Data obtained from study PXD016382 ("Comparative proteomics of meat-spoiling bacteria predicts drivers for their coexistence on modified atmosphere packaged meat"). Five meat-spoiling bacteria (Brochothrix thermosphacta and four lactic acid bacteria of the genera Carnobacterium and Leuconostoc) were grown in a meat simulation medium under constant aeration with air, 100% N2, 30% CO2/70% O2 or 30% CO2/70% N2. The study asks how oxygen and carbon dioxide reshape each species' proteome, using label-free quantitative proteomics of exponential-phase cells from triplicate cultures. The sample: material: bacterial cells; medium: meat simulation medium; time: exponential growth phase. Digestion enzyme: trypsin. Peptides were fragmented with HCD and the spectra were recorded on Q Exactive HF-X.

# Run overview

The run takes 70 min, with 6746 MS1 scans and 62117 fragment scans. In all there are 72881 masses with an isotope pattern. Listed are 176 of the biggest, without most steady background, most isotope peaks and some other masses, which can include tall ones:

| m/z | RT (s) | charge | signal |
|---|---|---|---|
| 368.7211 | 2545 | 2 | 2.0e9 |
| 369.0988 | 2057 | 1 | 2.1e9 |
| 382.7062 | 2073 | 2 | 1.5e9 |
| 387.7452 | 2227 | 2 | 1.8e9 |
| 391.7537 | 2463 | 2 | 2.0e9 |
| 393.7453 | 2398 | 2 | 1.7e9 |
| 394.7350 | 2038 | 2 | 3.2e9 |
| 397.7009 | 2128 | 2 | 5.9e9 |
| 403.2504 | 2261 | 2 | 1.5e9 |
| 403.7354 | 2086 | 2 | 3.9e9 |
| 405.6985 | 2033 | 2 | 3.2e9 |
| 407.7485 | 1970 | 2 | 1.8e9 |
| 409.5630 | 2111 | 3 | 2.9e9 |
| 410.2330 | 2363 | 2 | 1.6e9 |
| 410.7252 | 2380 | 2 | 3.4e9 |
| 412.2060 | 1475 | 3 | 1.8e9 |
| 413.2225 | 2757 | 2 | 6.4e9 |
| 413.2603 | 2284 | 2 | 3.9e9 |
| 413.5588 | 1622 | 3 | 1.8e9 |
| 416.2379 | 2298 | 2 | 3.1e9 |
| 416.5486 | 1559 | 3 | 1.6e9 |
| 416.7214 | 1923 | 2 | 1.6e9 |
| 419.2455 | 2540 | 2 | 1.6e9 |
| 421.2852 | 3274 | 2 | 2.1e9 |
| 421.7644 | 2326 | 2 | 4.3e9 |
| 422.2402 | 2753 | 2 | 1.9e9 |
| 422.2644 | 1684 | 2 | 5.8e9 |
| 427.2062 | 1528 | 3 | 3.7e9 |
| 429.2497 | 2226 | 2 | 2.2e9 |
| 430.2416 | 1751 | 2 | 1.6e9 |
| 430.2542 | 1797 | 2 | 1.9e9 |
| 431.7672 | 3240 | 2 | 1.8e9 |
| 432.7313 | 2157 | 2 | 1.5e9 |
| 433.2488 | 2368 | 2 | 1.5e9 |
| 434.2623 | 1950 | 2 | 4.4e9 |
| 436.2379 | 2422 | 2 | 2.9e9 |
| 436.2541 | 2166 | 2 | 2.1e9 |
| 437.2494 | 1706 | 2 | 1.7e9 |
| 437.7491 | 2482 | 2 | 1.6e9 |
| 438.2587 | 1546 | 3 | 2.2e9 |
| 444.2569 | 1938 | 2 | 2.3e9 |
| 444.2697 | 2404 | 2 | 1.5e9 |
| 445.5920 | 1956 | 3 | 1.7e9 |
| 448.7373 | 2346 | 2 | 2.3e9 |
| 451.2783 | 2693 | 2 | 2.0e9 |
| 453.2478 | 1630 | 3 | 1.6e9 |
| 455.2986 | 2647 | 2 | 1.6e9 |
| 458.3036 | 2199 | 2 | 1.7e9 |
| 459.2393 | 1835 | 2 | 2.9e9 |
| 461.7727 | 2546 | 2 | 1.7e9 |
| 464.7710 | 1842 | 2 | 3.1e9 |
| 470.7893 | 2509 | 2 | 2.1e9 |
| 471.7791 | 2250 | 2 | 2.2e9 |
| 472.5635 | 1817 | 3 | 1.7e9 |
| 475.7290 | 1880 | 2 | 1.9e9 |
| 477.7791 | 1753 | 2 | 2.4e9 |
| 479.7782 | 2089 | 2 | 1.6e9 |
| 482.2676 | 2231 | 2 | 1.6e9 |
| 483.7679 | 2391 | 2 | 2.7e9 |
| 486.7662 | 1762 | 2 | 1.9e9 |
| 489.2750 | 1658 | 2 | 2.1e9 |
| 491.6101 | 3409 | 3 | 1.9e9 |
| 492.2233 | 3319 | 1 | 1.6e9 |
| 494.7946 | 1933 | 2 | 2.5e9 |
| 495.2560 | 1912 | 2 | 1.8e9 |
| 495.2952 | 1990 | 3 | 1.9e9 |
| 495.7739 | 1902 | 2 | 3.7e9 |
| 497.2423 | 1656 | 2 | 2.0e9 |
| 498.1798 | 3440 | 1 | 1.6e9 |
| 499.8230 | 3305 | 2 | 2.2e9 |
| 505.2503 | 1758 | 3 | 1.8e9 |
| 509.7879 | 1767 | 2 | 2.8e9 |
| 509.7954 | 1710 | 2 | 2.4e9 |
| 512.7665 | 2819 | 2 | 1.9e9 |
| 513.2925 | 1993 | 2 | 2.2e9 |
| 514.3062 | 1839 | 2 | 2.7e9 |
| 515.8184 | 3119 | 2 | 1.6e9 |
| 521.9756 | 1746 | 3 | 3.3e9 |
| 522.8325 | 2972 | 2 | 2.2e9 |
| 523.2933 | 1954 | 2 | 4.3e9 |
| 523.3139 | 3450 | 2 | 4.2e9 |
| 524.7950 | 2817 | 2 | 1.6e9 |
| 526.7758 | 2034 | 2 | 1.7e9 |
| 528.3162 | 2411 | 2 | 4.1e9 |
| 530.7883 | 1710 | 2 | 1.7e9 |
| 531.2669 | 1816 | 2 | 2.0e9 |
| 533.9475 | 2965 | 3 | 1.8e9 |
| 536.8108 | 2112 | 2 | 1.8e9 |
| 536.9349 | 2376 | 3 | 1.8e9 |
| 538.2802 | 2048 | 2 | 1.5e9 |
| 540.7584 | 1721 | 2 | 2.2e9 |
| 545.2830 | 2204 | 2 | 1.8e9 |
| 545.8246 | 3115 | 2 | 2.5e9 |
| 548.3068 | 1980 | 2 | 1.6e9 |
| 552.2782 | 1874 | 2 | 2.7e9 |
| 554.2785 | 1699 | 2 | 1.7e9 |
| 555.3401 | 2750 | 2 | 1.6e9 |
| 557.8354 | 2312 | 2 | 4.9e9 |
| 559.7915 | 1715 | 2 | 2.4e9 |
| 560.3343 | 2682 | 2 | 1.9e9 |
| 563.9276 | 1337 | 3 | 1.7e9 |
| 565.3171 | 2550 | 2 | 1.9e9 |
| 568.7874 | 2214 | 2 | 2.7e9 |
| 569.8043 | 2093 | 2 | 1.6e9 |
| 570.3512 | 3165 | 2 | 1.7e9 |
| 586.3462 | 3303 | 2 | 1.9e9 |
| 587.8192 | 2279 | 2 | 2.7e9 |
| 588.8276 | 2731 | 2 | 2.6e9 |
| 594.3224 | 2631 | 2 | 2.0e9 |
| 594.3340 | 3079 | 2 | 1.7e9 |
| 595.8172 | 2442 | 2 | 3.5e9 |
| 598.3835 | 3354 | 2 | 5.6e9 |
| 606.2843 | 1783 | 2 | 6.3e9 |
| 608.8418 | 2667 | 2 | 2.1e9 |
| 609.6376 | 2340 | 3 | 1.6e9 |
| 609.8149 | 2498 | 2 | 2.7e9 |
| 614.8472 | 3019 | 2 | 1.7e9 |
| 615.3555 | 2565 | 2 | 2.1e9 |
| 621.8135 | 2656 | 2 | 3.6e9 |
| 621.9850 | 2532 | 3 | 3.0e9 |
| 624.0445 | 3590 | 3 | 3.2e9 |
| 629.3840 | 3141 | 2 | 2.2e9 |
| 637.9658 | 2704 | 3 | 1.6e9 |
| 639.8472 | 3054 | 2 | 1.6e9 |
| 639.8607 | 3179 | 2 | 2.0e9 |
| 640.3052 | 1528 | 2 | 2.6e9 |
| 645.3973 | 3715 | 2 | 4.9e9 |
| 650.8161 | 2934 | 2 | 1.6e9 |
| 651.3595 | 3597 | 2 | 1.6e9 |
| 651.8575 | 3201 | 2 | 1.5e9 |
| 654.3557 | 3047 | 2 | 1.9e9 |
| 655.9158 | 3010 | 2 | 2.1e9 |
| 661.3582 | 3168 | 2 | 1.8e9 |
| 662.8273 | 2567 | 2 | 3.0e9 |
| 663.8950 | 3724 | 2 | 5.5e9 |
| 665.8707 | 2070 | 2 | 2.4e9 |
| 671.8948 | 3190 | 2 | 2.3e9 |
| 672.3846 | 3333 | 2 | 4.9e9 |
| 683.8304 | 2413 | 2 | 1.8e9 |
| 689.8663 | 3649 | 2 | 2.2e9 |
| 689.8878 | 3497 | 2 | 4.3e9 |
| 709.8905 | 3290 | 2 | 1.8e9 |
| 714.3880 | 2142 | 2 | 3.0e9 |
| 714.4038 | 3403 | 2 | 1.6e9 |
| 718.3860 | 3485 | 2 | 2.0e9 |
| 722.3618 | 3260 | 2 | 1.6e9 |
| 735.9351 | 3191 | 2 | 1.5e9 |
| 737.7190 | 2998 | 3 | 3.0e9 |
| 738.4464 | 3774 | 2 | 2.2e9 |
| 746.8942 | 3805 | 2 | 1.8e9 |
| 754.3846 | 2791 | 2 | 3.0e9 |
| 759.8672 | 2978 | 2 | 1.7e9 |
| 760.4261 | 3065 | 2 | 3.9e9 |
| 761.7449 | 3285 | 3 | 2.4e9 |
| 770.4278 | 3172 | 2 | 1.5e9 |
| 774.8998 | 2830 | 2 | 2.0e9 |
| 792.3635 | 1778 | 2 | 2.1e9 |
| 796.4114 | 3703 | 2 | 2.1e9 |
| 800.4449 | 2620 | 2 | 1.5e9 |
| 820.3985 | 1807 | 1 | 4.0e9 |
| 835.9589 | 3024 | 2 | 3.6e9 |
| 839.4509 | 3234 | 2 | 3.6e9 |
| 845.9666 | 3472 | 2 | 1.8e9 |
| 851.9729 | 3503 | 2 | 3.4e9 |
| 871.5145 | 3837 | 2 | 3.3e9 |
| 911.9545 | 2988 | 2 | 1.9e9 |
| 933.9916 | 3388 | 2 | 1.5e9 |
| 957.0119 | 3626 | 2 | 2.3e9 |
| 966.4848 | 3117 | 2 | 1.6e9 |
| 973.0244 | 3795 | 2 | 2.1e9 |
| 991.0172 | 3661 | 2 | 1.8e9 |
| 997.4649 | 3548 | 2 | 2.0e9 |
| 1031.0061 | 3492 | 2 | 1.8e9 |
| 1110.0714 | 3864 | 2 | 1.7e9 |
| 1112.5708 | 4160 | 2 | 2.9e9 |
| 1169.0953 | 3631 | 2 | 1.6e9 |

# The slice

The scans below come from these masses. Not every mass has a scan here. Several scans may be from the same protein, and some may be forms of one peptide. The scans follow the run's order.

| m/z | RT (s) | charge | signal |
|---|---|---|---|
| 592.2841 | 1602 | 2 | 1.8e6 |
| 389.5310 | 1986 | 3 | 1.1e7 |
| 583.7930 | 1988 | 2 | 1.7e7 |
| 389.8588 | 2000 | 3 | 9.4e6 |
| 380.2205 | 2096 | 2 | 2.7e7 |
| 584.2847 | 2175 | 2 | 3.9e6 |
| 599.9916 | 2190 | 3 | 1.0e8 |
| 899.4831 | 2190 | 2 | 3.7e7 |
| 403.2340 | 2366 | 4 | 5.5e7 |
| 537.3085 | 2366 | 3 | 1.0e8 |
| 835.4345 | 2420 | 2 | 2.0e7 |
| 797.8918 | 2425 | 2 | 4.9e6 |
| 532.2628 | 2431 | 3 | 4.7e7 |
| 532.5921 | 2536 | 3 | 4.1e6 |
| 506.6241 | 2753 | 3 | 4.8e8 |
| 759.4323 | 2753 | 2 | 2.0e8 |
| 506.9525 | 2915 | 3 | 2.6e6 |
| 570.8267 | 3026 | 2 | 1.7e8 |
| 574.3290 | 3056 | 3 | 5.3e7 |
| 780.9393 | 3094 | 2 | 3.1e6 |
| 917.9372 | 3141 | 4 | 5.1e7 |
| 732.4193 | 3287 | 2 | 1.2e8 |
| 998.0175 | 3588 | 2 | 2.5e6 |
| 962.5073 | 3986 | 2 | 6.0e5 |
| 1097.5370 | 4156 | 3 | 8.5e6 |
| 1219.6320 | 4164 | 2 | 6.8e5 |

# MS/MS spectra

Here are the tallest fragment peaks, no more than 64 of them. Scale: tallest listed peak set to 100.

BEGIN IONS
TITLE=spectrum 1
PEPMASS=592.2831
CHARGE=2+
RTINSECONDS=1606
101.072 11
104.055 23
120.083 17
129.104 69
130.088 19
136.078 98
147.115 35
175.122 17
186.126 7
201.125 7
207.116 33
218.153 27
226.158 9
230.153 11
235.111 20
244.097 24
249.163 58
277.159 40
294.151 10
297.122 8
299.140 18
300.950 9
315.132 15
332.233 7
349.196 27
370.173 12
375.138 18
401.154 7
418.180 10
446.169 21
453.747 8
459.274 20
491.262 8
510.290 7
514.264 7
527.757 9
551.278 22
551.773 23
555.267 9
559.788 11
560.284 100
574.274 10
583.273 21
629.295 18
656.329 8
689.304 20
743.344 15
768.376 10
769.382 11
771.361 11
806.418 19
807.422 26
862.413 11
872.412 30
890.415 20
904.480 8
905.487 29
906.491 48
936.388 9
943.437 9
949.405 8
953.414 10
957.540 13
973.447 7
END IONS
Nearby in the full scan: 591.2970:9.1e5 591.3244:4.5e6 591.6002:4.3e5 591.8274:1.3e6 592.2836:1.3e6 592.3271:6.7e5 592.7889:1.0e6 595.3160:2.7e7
Interpreted peaks:
  560.284 precursor-CH4SO(2+)
  129.104 y1-H2O
  147.115 y1
  872.412 b7-H2O
  104.055 imm(M)
  583.273 precursor-H2O(2+)
  890.415 b7
  130.088 y1-NH3
  629.295 b5
  120.083 imm(F)
  743.344 b6
  230.153 y2-CH4SO
  862.413 a7
  294.151 y2
  555.267 y4
  527.757 y8(2+)
  973.447 b8-CH4SO
  514.264 b4
Proposed peptides:
  ELRDN[Deamidated]NFM[Oxidation]K, 90%
Protein: Large ribosomal subunit protein uL14 (rplN, A0A2R7ZTY3)

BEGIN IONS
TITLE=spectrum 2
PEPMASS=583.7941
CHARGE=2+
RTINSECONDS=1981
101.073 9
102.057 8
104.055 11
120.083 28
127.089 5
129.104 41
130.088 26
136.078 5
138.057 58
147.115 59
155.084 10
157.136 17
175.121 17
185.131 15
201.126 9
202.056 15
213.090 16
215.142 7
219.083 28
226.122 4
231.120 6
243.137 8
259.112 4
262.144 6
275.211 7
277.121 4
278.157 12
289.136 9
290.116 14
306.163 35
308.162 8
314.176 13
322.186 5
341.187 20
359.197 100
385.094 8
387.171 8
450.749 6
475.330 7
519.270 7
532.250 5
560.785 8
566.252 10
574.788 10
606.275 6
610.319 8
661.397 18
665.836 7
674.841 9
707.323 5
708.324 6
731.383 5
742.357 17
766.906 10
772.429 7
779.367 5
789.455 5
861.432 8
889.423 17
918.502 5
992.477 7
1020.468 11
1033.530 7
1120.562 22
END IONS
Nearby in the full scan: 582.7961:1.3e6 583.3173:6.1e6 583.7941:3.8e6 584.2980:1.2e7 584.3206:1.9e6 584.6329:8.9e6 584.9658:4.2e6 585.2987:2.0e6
Interpreted peaks:
  147.115 y1
  129.104 y1-H2O
  120.083 imm(F)
  130.088 y1-NH3
  742.357 b6
  889.423 b7
  278.157 y2
  104.055 imm(M)
  1020.468 b8
  574.788 precursor-H2O(2+)
  243.137 b2
  102.057 a1
  861.432 a7
  519.270 y8(2+)
  215.142 a2
  992.477 a8
Proposed peptides:
  ELRDNNFMK, 98%
Protein: Large ribosomal subunit protein uL14 (rplN, A0A2R7ZTY3)

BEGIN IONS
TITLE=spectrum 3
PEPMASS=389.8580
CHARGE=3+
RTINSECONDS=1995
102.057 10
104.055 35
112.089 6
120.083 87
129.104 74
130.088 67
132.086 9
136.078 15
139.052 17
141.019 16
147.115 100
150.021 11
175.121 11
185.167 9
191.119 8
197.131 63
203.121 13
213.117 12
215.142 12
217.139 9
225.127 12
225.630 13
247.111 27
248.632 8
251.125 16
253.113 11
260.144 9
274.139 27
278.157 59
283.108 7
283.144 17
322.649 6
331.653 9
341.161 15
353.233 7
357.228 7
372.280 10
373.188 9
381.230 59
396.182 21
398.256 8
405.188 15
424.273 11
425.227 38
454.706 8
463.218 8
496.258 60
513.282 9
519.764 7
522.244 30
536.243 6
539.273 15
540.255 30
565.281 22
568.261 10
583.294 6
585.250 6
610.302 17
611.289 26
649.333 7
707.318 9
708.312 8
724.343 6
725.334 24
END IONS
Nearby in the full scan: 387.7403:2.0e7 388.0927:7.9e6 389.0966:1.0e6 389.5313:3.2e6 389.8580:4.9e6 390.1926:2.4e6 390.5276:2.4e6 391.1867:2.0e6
Against scan 2, the neutral mass is about 0.98 Da heavier. Shared peaks include scan 2's y1 and y2. Shifted by that mass, divided by the ion's charge: scan 2's y8(2+) to 519.764.
Interpreted peaks:
  147.115 y1
  120.083 imm(F)
  129.104 y1-H2O
  130.088 y1-NH3
  496.258 b4-H2O
  278.157 y2
  381.230 b3-H2O
  425.227 y3
  104.055 imm(M)
  522.244 y4-H2O
  540.255 y4
  611.289 b5-NH3
  725.334 b6-H2O
  610.302 b5-H2O
  213.117 y3(2+)
  215.142 a2
  225.127 b2-H2O
  102.057 a1
  260.144 y2-H2O
  454.706 y7-NH3(2+)
  248.632 b4-H2O(2+)
  463.218 y7(2+)
  191.119 b3-H2O(2+)
  519.764 y8(2+)
  112.089 imm(R-NH3)
Proposed peptides:
  ELRDNN[Deamidated]FMK, 75%
  ELRDN[Deamidated]NFMK, 25%
Protein: Large ribosomal subunit protein uL14 (rplN, A0A2R7ZTY3)

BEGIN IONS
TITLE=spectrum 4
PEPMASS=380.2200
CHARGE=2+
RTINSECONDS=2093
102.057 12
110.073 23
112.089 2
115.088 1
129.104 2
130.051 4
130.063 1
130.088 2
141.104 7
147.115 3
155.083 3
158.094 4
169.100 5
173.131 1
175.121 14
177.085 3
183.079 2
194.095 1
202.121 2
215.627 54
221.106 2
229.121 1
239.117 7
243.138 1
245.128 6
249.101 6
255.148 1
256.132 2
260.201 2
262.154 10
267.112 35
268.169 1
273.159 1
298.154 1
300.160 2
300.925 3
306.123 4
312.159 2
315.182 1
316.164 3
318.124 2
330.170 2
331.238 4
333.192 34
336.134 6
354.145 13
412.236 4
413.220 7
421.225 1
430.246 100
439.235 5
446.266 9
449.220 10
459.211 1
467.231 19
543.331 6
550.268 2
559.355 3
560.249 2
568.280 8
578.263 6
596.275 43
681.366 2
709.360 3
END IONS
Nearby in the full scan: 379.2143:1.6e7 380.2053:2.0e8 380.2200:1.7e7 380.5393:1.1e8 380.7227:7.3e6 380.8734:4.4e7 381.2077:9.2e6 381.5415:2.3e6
Interpreted peaks:
  102.057 a1
  446.266 y4
  331.238 y3
  147.115 y1
  559.355 y5
  129.104 y1-H2O
  260.201 y2
  183.079 b2-H2O
  130.088 y1-NH3
Proposed peptides:
  EAIDALK, 90%
Protein: Pyrimidine-nucleoside phosphorylase (MX635_00300, A0AAW8R504)
Likely also present: HESLELPASR (3+, m/z 380.21): y1 175.121, y2 262.154, b2 267.112, y3 333.192, b3 354.145, y4 430.246, b4 467.231, y5 543.331, b5 596.275, b6 709.360

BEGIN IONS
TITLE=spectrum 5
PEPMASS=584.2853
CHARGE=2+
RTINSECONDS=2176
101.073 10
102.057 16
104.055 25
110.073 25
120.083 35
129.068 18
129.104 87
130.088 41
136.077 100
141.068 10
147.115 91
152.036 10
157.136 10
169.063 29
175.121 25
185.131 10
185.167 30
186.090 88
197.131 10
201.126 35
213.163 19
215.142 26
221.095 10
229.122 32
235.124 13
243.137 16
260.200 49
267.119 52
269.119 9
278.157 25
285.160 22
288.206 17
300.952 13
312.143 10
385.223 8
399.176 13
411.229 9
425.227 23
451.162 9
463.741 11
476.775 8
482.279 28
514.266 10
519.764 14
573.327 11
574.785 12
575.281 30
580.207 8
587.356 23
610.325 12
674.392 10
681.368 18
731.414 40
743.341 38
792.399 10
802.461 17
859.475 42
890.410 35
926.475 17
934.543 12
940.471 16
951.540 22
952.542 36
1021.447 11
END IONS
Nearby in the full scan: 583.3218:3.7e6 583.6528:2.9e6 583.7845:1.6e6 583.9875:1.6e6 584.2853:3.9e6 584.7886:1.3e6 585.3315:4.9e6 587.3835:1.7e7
Relative to scan 2, the neutral mass is about 0.98 Da heavier. Recurring here: scan 2's b2, y1 and y2. Shifted by that mass, divided by the ion's charge: that scan's b6 to 743.341, b7 to 890.410, b8 to 1021.447, y8(2+) to 519.764.
Interpreted peaks:
  147.115 y1
  129.104 y1-H2O
  130.088 y1-NH3
  743.341 b6
  120.083 imm(F)
  890.410 b7
  575.281 precursor-H2O(2+)
  215.142 a2
  278.157 y2
  104.055 imm(M)
  425.227 y3
  243.137 b2
  102.057 a1
  519.764 y8(2+)
  1021.447 b8
  514.266 b4
  385.223 int LRD
Proposed peptides:
  ELRDNN[Deamidated]FMK, 80%
  ELRDN[Deamidated]NFMK, 15%
Protein: Large ribosomal subunit protein uL14 (rplN, A0A2R7ZTY3)

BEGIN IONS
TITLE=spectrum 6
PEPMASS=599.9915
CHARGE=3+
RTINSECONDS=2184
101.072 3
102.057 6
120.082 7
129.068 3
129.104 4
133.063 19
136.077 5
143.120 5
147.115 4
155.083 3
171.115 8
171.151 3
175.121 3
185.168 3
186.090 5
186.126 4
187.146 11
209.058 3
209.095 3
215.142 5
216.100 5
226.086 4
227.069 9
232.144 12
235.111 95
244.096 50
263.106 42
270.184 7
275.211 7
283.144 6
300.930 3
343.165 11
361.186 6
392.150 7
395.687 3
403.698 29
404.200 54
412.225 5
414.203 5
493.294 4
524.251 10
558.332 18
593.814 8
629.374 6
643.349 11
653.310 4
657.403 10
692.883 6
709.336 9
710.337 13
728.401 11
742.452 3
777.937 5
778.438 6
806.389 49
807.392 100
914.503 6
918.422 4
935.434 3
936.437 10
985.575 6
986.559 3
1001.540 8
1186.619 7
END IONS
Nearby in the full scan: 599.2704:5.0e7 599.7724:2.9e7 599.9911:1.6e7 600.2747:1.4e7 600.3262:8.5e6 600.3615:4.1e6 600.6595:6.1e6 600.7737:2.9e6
Interpreted peaks:
  244.096 b2
  558.332 y5
  643.349 y13(2+)
  343.165 b3
  728.401 y15(2+)
  227.069 b2-NH3
  593.814 y12(2+)
  1001.540 y10
  270.184 int VAV
  275.211 y2
  1186.619 y12
  778.438 y16(2+) iso1
  629.374 y6
  914.503 y9
  692.883 y14(2+)
  777.937 y16(2+)
  414.203 b4
  216.100 a2
  412.225 int PADK
  226.086 b2-H2O
  147.115 y1
  129.104 y1-H2O
  101.072 imm(Q)
  742.452 y7
Proposed peptides:
  DQVAVVGQSGDLAPADKK, 99%
Protein: Pyrimidine-nucleoside phosphorylase (MX635_00300, A0AAW8R504)
Likely also present: DFEPGQYEGR (2+, m/z 599.27): y1 175.121, y2 232.144, b2 263.106, y3 361.186, b3 392.150, y4 524.251, y6 709.336, y7 806.389, y8 935.434

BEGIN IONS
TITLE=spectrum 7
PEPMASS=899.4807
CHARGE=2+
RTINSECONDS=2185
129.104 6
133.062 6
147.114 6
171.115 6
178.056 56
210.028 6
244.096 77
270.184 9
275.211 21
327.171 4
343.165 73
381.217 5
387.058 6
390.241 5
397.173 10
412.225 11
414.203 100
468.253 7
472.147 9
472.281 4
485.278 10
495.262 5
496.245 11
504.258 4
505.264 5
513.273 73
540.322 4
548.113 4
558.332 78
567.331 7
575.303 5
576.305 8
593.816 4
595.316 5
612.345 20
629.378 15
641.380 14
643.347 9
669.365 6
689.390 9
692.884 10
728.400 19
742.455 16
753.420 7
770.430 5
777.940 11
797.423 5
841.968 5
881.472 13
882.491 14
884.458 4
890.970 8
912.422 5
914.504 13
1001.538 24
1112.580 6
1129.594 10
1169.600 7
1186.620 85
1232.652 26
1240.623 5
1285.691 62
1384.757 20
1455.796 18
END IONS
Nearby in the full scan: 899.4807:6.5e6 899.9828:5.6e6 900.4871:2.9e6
The same neutral mass as scan 6, in a different charge state and at about the same time. Recurring here: that scan's y9, y10, y12, y12(2+), y13(2+), y14(2+), y15(2+) and y16(2+).
Interpreted peaks:
  414.203 b4
  1186.620 y12
  558.332 y5
  244.096 b2
  513.273 b5
  343.165 b3
  1285.691 y13
  1001.538 y10
  275.211 y2
  1384.757 y14
  612.345 b6
  728.400 y15(2+)
  1455.796 y15
  742.455 y7
  914.504 y9
  496.245 b5-NH3
  412.225 int PADK
  777.940 y16(2+)
  1129.594 y11
  485.278 a5
  692.884 y14(2+)
  397.173 b4-NH3
  643.347 y13(2+)
  270.184 int VAV
  890.970 precursor-NH3(2+)
  1169.600 b12
  171.115 int VA
  1112.580 y11-NH3
  147.114 y1
  129.104 y1-H2O
  669.365 b7
  595.316 b6-NH3
  1240.623 b13
  495.262 b5-H2O
  797.423 b8
  390.241 y3
  841.968 y17(2+)
  884.458 b9
  593.816 y12(2+)
  540.322 y5-H2O
Proposed peptides:
  DQVAVVGQSGDLAPADKK, 99%
Protein: Pyrimidine-nucleoside phosphorylase (MX635_00300, A0AAW8R504)

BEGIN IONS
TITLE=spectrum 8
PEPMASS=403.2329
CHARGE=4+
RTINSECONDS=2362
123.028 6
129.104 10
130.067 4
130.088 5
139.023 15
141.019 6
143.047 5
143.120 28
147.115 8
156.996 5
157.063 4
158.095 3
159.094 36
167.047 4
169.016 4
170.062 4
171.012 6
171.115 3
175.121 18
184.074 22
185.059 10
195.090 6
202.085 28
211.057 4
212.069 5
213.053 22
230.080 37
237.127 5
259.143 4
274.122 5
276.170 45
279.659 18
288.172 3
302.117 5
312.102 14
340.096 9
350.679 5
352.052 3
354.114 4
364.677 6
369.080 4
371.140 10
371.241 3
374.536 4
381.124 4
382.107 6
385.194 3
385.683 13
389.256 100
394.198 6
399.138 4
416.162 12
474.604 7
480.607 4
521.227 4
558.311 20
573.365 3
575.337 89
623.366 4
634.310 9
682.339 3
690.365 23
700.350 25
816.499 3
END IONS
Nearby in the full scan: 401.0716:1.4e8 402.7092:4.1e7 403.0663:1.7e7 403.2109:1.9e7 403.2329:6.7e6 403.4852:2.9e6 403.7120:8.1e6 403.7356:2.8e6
Interpreted peaks:
  143.120 a2
  129.104 y1-H2O
  147.115 y1
  130.088 y1-NH3
  623.366 y12(2+)
  480.607 y14(3+)
  171.115 b2
  573.365 y5
  816.499 y7
Proposed peptides:
  GLGHTGGTIDKLEAIK, 90%
Protein: Pyrimidine-nucleoside phosphorylase (MX635_00300, A0AAW8R504)

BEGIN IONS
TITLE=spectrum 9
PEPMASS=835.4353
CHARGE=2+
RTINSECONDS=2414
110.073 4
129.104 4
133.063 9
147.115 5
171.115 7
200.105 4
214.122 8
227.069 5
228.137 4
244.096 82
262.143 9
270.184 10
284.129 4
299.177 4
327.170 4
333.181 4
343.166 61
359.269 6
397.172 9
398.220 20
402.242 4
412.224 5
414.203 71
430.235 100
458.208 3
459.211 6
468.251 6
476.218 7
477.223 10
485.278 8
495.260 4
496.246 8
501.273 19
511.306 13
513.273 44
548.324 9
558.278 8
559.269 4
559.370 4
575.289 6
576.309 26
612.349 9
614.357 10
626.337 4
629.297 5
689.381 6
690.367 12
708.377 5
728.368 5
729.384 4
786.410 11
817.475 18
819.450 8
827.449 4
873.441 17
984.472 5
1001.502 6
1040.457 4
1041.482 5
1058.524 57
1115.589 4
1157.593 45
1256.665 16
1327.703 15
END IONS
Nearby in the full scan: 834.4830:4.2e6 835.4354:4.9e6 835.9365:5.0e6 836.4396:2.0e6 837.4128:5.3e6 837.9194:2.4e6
Relative to scan 7, this peptide measures about 128.09 Da lighter. Recurring here: scan 7's b2, b3, b4, b5, b6 and y1. Moved by the same mass: that scan's y3 to 262.143 (y2 here), y5 to 430.235 (y4 here), y7 to 614.357 (y6 here), y9 to 786.410 (y8 here), y10 to 873.441 (y9 here).
Interpreted peaks:
  430.235 y4
  244.096 b2
  414.203 b4
  343.166 b3
  1058.524 y11
  1157.593 y12
  513.273 b5
  501.273 y5
  873.441 y9
  1256.665 y13
  1327.703 y14
  786.410 y8
  614.357 y6
  270.184 int VAV
  262.143 y2
  612.349 b6
  397.172 b4-NH3
  496.246 b5-NH3
  485.278 a5
  171.115 int VA
  1001.502 y10
  147.115 y1
  412.224 y4-H2O
  227.069 b2-NH3
  984.472 y10-NH3
  284.129 int PAD
  495.260 b5-H2O
  129.104 y1-H2O
  228.137 int QV
  729.384 y7
  333.181 y3
  299.177 int QVA
Proposed peptides:
  DQVAVVGQSGDLAPADK, 99%
Protein: Pyrimidine-nucleoside phosphorylase (MX635_00300, A0AAW8R504)

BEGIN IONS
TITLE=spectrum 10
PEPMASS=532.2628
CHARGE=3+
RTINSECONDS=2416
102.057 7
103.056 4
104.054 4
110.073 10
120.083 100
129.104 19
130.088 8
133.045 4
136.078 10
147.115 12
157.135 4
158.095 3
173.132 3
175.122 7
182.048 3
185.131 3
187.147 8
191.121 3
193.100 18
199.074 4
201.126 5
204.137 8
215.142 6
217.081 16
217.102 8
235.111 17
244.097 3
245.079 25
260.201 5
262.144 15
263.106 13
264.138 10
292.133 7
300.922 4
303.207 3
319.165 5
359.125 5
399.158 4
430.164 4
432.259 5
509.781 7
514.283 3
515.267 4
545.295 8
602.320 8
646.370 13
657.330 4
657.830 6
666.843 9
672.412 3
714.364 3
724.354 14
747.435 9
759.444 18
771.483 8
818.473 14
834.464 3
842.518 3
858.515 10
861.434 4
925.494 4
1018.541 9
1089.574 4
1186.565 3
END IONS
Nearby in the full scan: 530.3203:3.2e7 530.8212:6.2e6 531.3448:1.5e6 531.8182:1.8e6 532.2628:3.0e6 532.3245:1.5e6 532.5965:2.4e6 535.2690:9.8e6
Interpreted peaks:
  120.083 imm(F)
  245.079 int DE
  129.104 y1-H2O
  759.444 y6
  235.111 a2
  262.144 y2
  724.354 y12(2+)
  646.370 y5
  263.106 b2
  147.115 y1
  858.515 y7
  666.843 y11(2+)
  1018.541 y8
  602.320 y10(2+)
  130.088 y1-NH3
  545.295 y9(2+)
  509.781 y8(2+)
  102.057 imm(E)
  657.830 y11-H2O(2+)
  359.125 int DEN
  1089.574 y9
  430.164 int DENA
  133.045 imm(C(cam))
  515.267 y4-H2O
  244.097 int EN
Proposed peptides:
  FDENAC[Carbamidomethyl]VIIRDDK, 99%
Protein: Large ribosomal subunit protein uL14 (rplN, A0A2R7ZTY3)

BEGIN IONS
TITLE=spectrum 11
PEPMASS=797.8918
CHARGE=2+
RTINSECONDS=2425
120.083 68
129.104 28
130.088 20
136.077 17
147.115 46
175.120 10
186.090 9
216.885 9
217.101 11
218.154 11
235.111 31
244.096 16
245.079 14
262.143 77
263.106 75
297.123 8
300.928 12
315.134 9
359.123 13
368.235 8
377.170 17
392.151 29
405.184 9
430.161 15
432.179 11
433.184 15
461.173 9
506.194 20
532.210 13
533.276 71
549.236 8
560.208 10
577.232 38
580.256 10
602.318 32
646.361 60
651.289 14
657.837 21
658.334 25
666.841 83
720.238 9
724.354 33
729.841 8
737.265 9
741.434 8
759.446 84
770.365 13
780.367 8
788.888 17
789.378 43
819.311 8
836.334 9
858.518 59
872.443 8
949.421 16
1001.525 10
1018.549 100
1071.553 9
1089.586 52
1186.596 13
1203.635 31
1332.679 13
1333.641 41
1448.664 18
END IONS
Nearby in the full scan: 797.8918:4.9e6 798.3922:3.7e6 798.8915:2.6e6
Same neutral mass as scan 10, at another charge and at about the same time. The peaks in common include that scan's y5, y6, y7, y8, y9, y10(2+), y11(2+) and y12(2+).
Interpreted peaks:
  1018.549 y8
  759.446 y6
  666.841 y11(2+)
  262.143 y2
  263.106 b2
  533.276 y4
  120.083 imm(F)
  646.361 y5
  858.518 y7
  1089.586 y9
  147.115 y1
  789.378 precursor-NH3(2+)
  1333.641 b11
  577.232 b5
  724.354 y12(2+)
  602.318 y10(2+)
  1203.635 y10
  235.111 a2
  392.151 b3
  129.104 y1-H2O
  658.334 y11-NH3(2+)
  657.837 y11-H2O(2+)
  130.088 y1-NH3
  506.194 b4
  1448.664 b12
  377.170 y3
  788.888 precursor-H2O(2+)
  244.096 int EN
  949.421 b8
  430.161 int DENA
  245.079 int DE
  1332.679 y11
  1186.596 y10-NH3
  359.123 int DEN
  560.208 b5-NH3
  1001.525 y8-NH3
  737.265 b6
  315.134 int ENA
  836.334 b7
  720.238 b6-NH3
  186.090 int NA
  549.236 a5
  819.311 b7-NH3
  741.434 y6-H2O
  297.123 int ENA-H2O
Proposed peptides:
  FDENAC[Carbamidomethyl]VIIRDDK, 99%
Protein: Large ribosomal subunit protein uL14 (rplN, A0A2R7ZTY3)

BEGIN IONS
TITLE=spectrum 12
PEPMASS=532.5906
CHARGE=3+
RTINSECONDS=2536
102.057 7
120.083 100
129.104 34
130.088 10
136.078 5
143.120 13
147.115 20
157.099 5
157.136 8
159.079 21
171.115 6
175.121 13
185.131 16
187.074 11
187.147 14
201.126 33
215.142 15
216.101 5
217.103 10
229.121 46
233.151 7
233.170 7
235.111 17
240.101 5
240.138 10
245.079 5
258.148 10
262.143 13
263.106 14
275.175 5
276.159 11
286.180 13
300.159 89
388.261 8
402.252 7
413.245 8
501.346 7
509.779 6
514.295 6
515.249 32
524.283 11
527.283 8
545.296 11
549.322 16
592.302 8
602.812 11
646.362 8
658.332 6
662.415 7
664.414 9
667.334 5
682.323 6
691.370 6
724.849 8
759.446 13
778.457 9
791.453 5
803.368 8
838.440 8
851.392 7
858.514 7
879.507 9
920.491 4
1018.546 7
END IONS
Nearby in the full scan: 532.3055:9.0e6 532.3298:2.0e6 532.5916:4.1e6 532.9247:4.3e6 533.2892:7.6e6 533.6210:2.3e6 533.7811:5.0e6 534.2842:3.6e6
Compared with scan 11, the neutral mass is about 0.98 Da heavier. The peaks in common include scan 11's b2, y1, y2, y5, y6, y7 and y8. Moved by the same mass, divided by the ion's charge: scan 11's y10(2+) to 602.812, y11(2+) to 667.334, y12(2+) to 724.849.
Interpreted peaks:
  120.083 imm(F)
  129.104 y1-H2O
  147.115 y1
  235.111 a2
  263.106 b2
  262.143 y2
  759.446 y6
  545.296 y9(2+)
  602.812 y10(2+)
  130.088 y1-NH3
  646.362 y5
  724.849 y12(2+)
  102.057 imm(E)
  1018.546 y8
  858.514 y7
  658.332 y11-H2O(2+)
  509.779 y8(2+)
  667.334 y11(2+)
Proposed peptides:
  FDEN[Deamidated]AC[Carbamidomethyl]VIIRDDK, 99%
Protein: Large ribosomal subunit protein uL14 (rplN, A0A2R7ZTY3)

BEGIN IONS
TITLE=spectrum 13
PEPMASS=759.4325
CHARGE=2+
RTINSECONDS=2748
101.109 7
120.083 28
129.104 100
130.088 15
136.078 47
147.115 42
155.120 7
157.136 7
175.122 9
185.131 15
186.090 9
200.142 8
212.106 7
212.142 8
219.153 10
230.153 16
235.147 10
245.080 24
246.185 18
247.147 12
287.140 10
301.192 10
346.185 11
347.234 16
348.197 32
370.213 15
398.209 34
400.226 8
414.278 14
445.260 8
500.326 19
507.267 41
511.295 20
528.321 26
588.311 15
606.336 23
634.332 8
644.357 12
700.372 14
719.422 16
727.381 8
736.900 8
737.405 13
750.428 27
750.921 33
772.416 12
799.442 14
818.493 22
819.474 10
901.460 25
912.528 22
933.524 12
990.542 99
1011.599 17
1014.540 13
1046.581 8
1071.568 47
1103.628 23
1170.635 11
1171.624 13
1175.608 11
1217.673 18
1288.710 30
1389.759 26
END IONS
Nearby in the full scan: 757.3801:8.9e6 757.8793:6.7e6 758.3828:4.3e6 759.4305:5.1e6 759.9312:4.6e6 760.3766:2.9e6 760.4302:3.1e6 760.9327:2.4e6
Interpreted peaks:
  129.104 y1-H2O
  990.542 y9
  147.115 y1
  507.267 y4
  398.209 b4-NH3
  750.921 precursor-NH3(2+)
  1288.710 y12
  750.428 precursor-H2O(2+)
  528.321 b5
  1389.759 y13
  606.336 y5
  1103.628 y10
  912.528 b9
  818.493 y7
  511.295 b5-NH3
  500.326 a5
  246.185 y2
  1217.673 y11
  1011.599 b10
  347.234 y3
  230.153 b2
  719.422 y6
  130.088 y1-NH3
  799.442 b8
  700.372 b7
  1171.624 b11
  933.524 y8
  301.192 b3
  287.140 int TAN
  186.090 int AN
  400.226 b8(2+)
  212.142 b2-H2O
  101.109 a1
Proposed peptides:
  KTANIGDVIVC[Carbamidomethyl]TVK, 99%
Protein: Large ribosomal subunit protein uL14 (rplN, A0A2R7ZTY3)
Likely also present: ALYVGIEQAQVGNR (2+, m/z 759.42): y1 175.122, b2 185.131, b3 348.197, y4 445.260, y6 644.357, y7 772.416, y8 901.460, y10 1071.568, y11 1170.635

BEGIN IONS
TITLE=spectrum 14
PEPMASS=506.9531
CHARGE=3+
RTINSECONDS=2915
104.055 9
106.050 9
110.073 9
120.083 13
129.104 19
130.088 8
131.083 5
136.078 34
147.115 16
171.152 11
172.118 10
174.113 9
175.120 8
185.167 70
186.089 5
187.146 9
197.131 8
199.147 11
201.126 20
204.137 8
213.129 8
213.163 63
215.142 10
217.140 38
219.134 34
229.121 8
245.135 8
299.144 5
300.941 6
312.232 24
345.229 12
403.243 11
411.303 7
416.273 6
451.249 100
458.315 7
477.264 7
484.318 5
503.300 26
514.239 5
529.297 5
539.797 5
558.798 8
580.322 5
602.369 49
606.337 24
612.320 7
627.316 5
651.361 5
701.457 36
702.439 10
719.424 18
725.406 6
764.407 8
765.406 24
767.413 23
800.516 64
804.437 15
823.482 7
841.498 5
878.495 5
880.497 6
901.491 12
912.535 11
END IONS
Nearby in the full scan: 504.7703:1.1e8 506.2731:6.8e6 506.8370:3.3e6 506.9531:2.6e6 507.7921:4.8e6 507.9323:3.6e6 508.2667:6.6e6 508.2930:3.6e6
Interpreted peaks:
  606.337 y5
  719.424 y6
  147.115 y1
  130.088 y1-NH3
  529.297 b5
Proposed peptides:
  KTAN[Deamidated]IGDVIVC[Carbamidomethyl]TVK, 40%
Protein: Large ribosomal subunit protein uL14 (rplN, A0A2R7ZTY3), if the peptide is right

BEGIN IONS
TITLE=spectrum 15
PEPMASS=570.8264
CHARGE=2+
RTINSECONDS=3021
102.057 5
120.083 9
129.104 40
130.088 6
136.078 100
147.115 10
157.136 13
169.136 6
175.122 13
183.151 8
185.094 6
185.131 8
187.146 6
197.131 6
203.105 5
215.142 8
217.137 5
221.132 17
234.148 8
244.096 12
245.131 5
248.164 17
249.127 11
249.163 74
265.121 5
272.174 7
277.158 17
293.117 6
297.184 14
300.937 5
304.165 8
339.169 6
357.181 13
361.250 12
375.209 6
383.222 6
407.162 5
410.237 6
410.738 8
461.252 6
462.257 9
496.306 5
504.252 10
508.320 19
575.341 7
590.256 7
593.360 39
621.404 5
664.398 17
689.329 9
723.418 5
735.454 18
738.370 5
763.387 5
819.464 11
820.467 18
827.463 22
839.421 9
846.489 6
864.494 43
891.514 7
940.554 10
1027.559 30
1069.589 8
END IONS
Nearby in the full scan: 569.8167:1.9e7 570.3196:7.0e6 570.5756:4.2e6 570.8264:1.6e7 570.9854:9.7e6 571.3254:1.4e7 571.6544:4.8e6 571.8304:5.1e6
Interpreted peaks:
  136.078 imm(Y)
  249.163 a2
  864.494 y7
  129.104 y1-H2O
  1027.559 y8
  508.320 y4
  735.454 y6
  277.158 b2
  248.164 y2
  357.181 int ENI
  244.096 int EN
  361.250 y3
  504.252 int ENIF
  147.115 y1
  120.083 imm(F)
  215.142 int IT
  375.209 int NIF
  293.117 int YE
  187.146 int IT-CO
  130.088 y1-NH3
  846.489 y7-H2O
  197.131 int IT-H2O
  339.169 int ENI-H2O
  407.162 int YEN
  621.404 y5
  265.121 int YE-CO
  102.057 imm(E)
Proposed peptides:
  IYENIFITK, 99%
Protein: Pyrimidine-nucleoside phosphorylase (MX635_00300, A0AAW8R504)

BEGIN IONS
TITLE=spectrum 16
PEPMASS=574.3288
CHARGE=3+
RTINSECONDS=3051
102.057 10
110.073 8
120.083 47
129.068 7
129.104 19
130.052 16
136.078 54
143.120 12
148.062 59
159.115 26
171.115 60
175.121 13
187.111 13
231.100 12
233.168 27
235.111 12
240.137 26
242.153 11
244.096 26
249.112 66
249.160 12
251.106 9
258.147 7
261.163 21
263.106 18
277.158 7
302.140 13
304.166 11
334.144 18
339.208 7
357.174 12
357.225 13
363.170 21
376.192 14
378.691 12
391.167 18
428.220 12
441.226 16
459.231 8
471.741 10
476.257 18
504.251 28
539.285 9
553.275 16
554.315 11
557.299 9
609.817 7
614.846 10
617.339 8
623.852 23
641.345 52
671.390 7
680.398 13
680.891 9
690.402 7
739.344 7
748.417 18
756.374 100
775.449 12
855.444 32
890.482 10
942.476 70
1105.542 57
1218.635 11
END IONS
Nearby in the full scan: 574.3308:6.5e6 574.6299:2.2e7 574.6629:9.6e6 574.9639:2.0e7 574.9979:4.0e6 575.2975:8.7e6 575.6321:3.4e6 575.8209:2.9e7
Interpreted peaks:
  249.112 y2
  148.062 y1
  240.137 b2-H2O
  623.852 b11(2+)
  130.052 y1-H2O
  680.398 b12(2+)
  231.100 y2-H2O
  614.846 b11-H2O(2+)
  102.057 a1
  539.285 b5-H2O
  557.299 b5
  110.073 imm(H)
  258.147 b2
  690.402 int PTLIHQ
  671.390 b12-H2O(2+)
  339.208 b3-H2O
Proposed peptides:
  EKVAEPTLIHQIITE, 90%
Protein: Pyrimidine-nucleoside phosphorylase (MX635_00300, A0AAW8R504)

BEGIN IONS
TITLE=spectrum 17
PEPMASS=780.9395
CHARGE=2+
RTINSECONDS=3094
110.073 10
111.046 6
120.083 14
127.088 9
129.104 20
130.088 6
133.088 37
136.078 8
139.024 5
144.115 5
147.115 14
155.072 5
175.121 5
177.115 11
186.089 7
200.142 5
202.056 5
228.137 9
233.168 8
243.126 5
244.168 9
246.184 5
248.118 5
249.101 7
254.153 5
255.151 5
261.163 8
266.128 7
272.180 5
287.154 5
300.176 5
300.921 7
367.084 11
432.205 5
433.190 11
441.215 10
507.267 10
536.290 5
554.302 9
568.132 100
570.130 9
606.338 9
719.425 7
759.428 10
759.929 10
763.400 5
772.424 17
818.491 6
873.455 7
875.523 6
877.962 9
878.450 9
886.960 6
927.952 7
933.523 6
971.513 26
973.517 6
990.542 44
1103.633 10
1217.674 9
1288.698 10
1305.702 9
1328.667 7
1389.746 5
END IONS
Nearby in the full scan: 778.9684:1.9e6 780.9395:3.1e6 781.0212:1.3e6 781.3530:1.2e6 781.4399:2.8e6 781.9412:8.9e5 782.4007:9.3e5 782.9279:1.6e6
Against scan 13, this peptide measures about 43.01 Da heavier. The peaks in common include that scan's y6, y7, y8, y9, y10, y11, y12 and y13.
Interpreted peaks:
  990.542 y9
  129.104 y1-H2O
  772.424 precursor-NH3(2+)
  147.115 y1
  507.267 y4
  1103.633 y10
  441.215 b4-NH3
  1288.698 y12
  606.338 y5
  554.302 b5-NH3
  1217.674 y11
  719.425 y6
  973.517 y9-NH3
  933.523 y8
  818.491 y7
  130.088 y1-NH3
  144.115 a1
  246.184 y2
  255.151 b2-H2O
  1389.746 y13
Proposed peptides:
  [Carbamyl]-KTANIGDVIVC[Carbamidomethyl]TVK, 85%
Protein: Large ribosomal subunit protein uL14 (rplN, A0A2R7ZTY3)

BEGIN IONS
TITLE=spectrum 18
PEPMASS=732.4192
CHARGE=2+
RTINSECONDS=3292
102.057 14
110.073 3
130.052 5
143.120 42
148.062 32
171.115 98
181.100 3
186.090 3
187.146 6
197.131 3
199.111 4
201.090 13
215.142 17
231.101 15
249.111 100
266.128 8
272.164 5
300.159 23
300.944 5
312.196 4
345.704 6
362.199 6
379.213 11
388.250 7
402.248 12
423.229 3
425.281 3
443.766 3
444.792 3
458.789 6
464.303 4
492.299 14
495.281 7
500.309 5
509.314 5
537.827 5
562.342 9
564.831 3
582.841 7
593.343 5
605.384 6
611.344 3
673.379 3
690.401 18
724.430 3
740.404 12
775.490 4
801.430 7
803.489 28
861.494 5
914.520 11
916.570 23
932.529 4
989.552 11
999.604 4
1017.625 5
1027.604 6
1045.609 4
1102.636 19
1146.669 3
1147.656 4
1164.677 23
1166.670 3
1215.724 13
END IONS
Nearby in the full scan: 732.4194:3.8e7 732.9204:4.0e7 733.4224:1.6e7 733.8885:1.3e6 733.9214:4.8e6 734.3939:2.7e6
Compared with scan 16, this peptide measures about 257.14 Da lighter. Recurring here: scan 16's y1 and y2. Moved by the same mass, divided by the ion's charge: that scan's b5 to 300.159 (b3 here), b11(2+) to 495.281 (b9(2+) here).
Interpreted peaks:
  249.111 y2
  171.115 b2
  143.120 a2
  148.062 y1
  300.159 b3
  1164.677 y10
  1102.636 b10
  690.401 int PTLIHQ
  215.142 int TL
  231.101 y2-H2O
  492.299 int LIHQ
  102.057 imm(E)
  201.090 int AE
  1215.724 b11
  740.404 y6
  989.552 b9
  379.213 int IHQ
  562.342 int PTLIH
  266.128 int HQ
  495.281 b9(2+)
  582.841 y10(2+)
  362.199 y3
  187.146 int TL-CO
  272.164 a3
  130.052 y1-H2O
  861.494 b8
  312.196 int PTL
  199.111 int PT
  1147.656 y10-NH3
  611.344 b6
  110.073 imm(H)
  181.100 int PT-H2O
  197.131 int TL-H2O
  1146.669 y10-H2O
  425.281 int PTLI
  724.430 b7
Proposed peptides:
  VAEPTLIHQIITE, 99%
Protein: Pyrimidine-nucleoside phosphorylase (MX635_00300, A0AAW8R504)

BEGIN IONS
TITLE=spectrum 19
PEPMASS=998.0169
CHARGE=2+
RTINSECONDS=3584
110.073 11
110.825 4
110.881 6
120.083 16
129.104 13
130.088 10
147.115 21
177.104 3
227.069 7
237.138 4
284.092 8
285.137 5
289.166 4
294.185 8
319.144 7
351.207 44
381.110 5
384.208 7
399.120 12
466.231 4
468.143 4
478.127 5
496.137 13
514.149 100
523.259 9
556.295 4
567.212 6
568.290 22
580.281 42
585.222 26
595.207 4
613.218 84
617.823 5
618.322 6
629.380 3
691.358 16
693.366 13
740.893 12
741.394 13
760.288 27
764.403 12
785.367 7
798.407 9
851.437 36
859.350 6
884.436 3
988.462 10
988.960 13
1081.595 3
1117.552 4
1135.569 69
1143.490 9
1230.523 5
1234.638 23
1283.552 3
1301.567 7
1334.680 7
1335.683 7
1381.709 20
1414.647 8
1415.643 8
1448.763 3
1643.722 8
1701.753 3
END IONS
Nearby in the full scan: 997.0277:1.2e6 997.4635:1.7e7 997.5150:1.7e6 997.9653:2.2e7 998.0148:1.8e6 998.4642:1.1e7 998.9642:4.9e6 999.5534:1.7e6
Interpreted peaks: -
Proposed peptides: unknown

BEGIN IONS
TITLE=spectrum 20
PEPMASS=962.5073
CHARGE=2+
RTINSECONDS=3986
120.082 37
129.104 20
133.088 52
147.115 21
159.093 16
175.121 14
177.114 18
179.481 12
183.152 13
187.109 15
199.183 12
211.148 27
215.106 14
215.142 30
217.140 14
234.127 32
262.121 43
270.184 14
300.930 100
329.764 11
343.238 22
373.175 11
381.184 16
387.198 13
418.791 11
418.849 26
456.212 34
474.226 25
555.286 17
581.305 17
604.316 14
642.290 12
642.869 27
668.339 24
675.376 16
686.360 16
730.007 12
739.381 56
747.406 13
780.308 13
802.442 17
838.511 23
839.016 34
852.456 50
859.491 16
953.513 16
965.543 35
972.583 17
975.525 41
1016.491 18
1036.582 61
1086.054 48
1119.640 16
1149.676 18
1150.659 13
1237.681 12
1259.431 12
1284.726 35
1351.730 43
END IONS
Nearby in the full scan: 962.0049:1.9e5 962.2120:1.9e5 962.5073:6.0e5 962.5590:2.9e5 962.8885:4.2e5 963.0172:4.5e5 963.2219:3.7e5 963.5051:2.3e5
Interpreted peaks:
  1036.582 y10
  739.381 y7
  852.456 y8
  1351.730 y13
  965.543 y9
  456.212 b5-H2O
  474.226 b5
  668.339 y6
  147.115 y1
  129.104 y1-H2O
  1149.676 y11
  555.286 b6-H2O
  581.305 y5
  972.583 y10-CH4SO
  675.376 y7-CH4SO
  953.513 precursor-H2O(2+)
  381.184 y3
  187.109 a2
  215.106 b2
  373.175 b4
Proposed peptides:
  DVTGTVDSIALIASSIM[Oxidation]SK, 90%
Protein: Pyrimidine-nucleoside phosphorylase (MX635_00300, A0AAW8R504)

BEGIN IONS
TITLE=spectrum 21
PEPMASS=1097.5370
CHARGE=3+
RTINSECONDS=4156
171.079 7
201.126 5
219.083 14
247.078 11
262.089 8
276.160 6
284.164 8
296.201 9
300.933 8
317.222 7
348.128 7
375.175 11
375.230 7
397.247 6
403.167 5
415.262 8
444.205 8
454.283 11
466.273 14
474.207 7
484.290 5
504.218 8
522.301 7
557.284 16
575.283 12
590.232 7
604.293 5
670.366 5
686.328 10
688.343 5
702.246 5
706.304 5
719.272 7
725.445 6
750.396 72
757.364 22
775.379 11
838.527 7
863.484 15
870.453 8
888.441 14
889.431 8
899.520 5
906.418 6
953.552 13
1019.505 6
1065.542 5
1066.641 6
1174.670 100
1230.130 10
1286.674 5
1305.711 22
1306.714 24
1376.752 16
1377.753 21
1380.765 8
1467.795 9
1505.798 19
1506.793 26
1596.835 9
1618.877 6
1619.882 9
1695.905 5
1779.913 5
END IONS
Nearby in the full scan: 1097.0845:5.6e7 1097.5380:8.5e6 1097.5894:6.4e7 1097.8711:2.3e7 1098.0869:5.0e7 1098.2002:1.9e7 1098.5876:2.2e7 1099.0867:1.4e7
Interpreted peaks:
  1306.714 y12-NH3
  219.083 a2
  953.552 y9
  454.283 y4
  247.078 b2
  1230.130 y23(2+)
  1596.835 y15
  1467.795 y14
  1380.765 y13
  317.222 y3
  838.527 y8
  719.272 b6
  348.128 b3
  590.232 b5
  725.445 y7
  1066.641 y10
  1065.542 y20(2+)
  1286.674 y24(2+)
  702.246 b6-NH3
  1695.905 y16
Proposed peptides:
  DMTNQEITDLTMAMVESGEQIDLSAIHGIK, 99%
Protein: Pyrimidine-nucleoside phosphorylase (MX635_00300, A0AAW8R504)
Likely also present: ISITC[Carbamidomethyl]IEAMPTLLPMFVEK (2+, m/z 1097.09): b2 201.126, y2 276.160, y3 375.230, b4 415.262, y4 522.301, y6 750.396, y7 863.484, b9 1019.505, y10 1174.670, y11 1305.711, y12 1376.752, y13 1505.798, y14 1618.877

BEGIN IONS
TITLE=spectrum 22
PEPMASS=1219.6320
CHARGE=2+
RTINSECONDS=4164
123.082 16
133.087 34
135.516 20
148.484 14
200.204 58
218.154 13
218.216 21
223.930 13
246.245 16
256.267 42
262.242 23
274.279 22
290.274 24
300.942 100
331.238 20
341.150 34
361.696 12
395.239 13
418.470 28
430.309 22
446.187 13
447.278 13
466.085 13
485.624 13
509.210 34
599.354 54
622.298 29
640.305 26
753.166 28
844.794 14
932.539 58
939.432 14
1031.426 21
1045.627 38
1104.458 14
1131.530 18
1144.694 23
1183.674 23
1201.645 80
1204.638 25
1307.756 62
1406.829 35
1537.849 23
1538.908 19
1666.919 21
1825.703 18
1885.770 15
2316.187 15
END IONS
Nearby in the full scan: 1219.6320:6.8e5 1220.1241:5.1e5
Interpreted peaks:
  1307.756 y12
  932.539 y9
  1045.627 y10
  1406.829 y13
  341.150 b4
  509.210 b6-H2O
  622.298 b7-H2O
  640.305 b7
  1144.694 y11
  430.309 y4
  1666.919 y15
  1031.426 b10
  331.238 y3
  218.154 y2
Proposed peptides:
  GEGPADLMEMVYVLGSQMVVLAK selected as M+1, 99%
Protein: Pyrimidine-nucleoside phosphorylase (MX635_00300, A0AAW8R504)

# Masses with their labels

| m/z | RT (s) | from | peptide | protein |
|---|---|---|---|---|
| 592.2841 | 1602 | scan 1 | ELRDN[Deamidated]NFM[Oxidation]K | rplN |
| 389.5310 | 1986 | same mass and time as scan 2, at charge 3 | ELRDNNFMK | rplN |
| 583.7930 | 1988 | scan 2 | ELRDNNFMK | rplN |
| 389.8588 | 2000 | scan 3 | ELRDNN[Deamidated]FMK (site uncertain) | rplN |
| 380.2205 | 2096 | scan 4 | EAIDALK | Pyrimidine-nucleoside phosphorylase (A0AAW8R504) |
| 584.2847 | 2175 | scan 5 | ELRDNN[Deamidated]FMK (site uncertain) | rplN |
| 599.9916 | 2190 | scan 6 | DQVAVVGQSGDLAPADKK | Pyrimidine-nucleoside phosphorylase (A0AAW8R504) |
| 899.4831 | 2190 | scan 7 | DQVAVVGQSGDLAPADKK | Pyrimidine-nucleoside phosphorylase (A0AAW8R504) |
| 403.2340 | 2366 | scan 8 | GLGHTGGTIDKLEAIK | Pyrimidine-nucleoside phosphorylase (A0AAW8R504) |
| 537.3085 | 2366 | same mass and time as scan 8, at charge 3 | GLGHTGGTIDKLEAIK | Pyrimidine-nucleoside phosphorylase (A0AAW8R504) |
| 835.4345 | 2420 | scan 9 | DQVAVVGQSGDLAPADK | Pyrimidine-nucleoside phosphorylase (A0AAW8R504) |
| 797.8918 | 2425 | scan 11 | FDENAC[Carbamidomethyl]VIIRDDK | rplN |
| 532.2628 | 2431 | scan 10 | FDENAC[Carbamidomethyl]VIIRDDK | rplN |
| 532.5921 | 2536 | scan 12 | FDEN[Deamidated]AC[Carbamidomethyl]VIIRDDK | rplN |
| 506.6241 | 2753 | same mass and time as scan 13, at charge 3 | KTANIGDVIVC[Carbamidomethyl]TVK | rplN |
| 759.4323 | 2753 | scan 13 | KTANIGDVIVC[Carbamidomethyl]TVK | rplN |
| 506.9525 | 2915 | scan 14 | KTAN[Deamidated]IGDVIVC[Carbamidomethyl]TVK (only a guess) | rplN, if the peptide is right |
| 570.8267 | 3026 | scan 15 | IYENIFITK | Pyrimidine-nucleoside phosphorylase (A0AAW8R504) |
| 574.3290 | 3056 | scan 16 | EKVAEPTLIHQIITE | Pyrimidine-nucleoside phosphorylase (A0AAW8R504) |
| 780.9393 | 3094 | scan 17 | [Carbamyl]-KTANIGDVIVC[Carbamidomethyl]TVK | rplN |
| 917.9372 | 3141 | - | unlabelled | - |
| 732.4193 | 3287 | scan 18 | VAEPTLIHQIITE | Pyrimidine-nucleoside phosphorylase (A0AAW8R504) |
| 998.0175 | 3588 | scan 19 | unlabelled | - |
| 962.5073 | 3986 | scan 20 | DVTGTVDSIALIASSIM[Oxidation]SK | Pyrimidine-nucleoside phosphorylase (A0AAW8R504) |
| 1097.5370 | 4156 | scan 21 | DMTNQEITDLTMAMVESGEQIDLSAIHGIK | Pyrimidine-nucleoside phosphorylase (A0AAW8R504) |
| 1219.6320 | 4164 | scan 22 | GEGPADLMEMVYVLGSQMVVLAK selected as M+1 | Pyrimidine-nucleoside phosphorylase (A0AAW8R504) |

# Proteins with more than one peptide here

- Scans 1, 2, 3, 5, 10, 11, 12, 13 and 17: 3 peptides of Large ribosomal subunit protein uL14 (rplN, A0A2R7ZTY3). These scans cover residues 31-44, 79-91 and 105-113 of its 122 residues. Scan 14 may belong here too.
- Scans 4, 6, 7, 8, 9, 15, 16, 18, 20, 21 and 22: 10 peptides of Pyrimidine-nucleoside phosphorylase (MX635_00300, A0AAW8R504). These scans cover residues 49-78, 113-128, 146-163, 169-187, 255-284 and 411-434 of its 434 residues.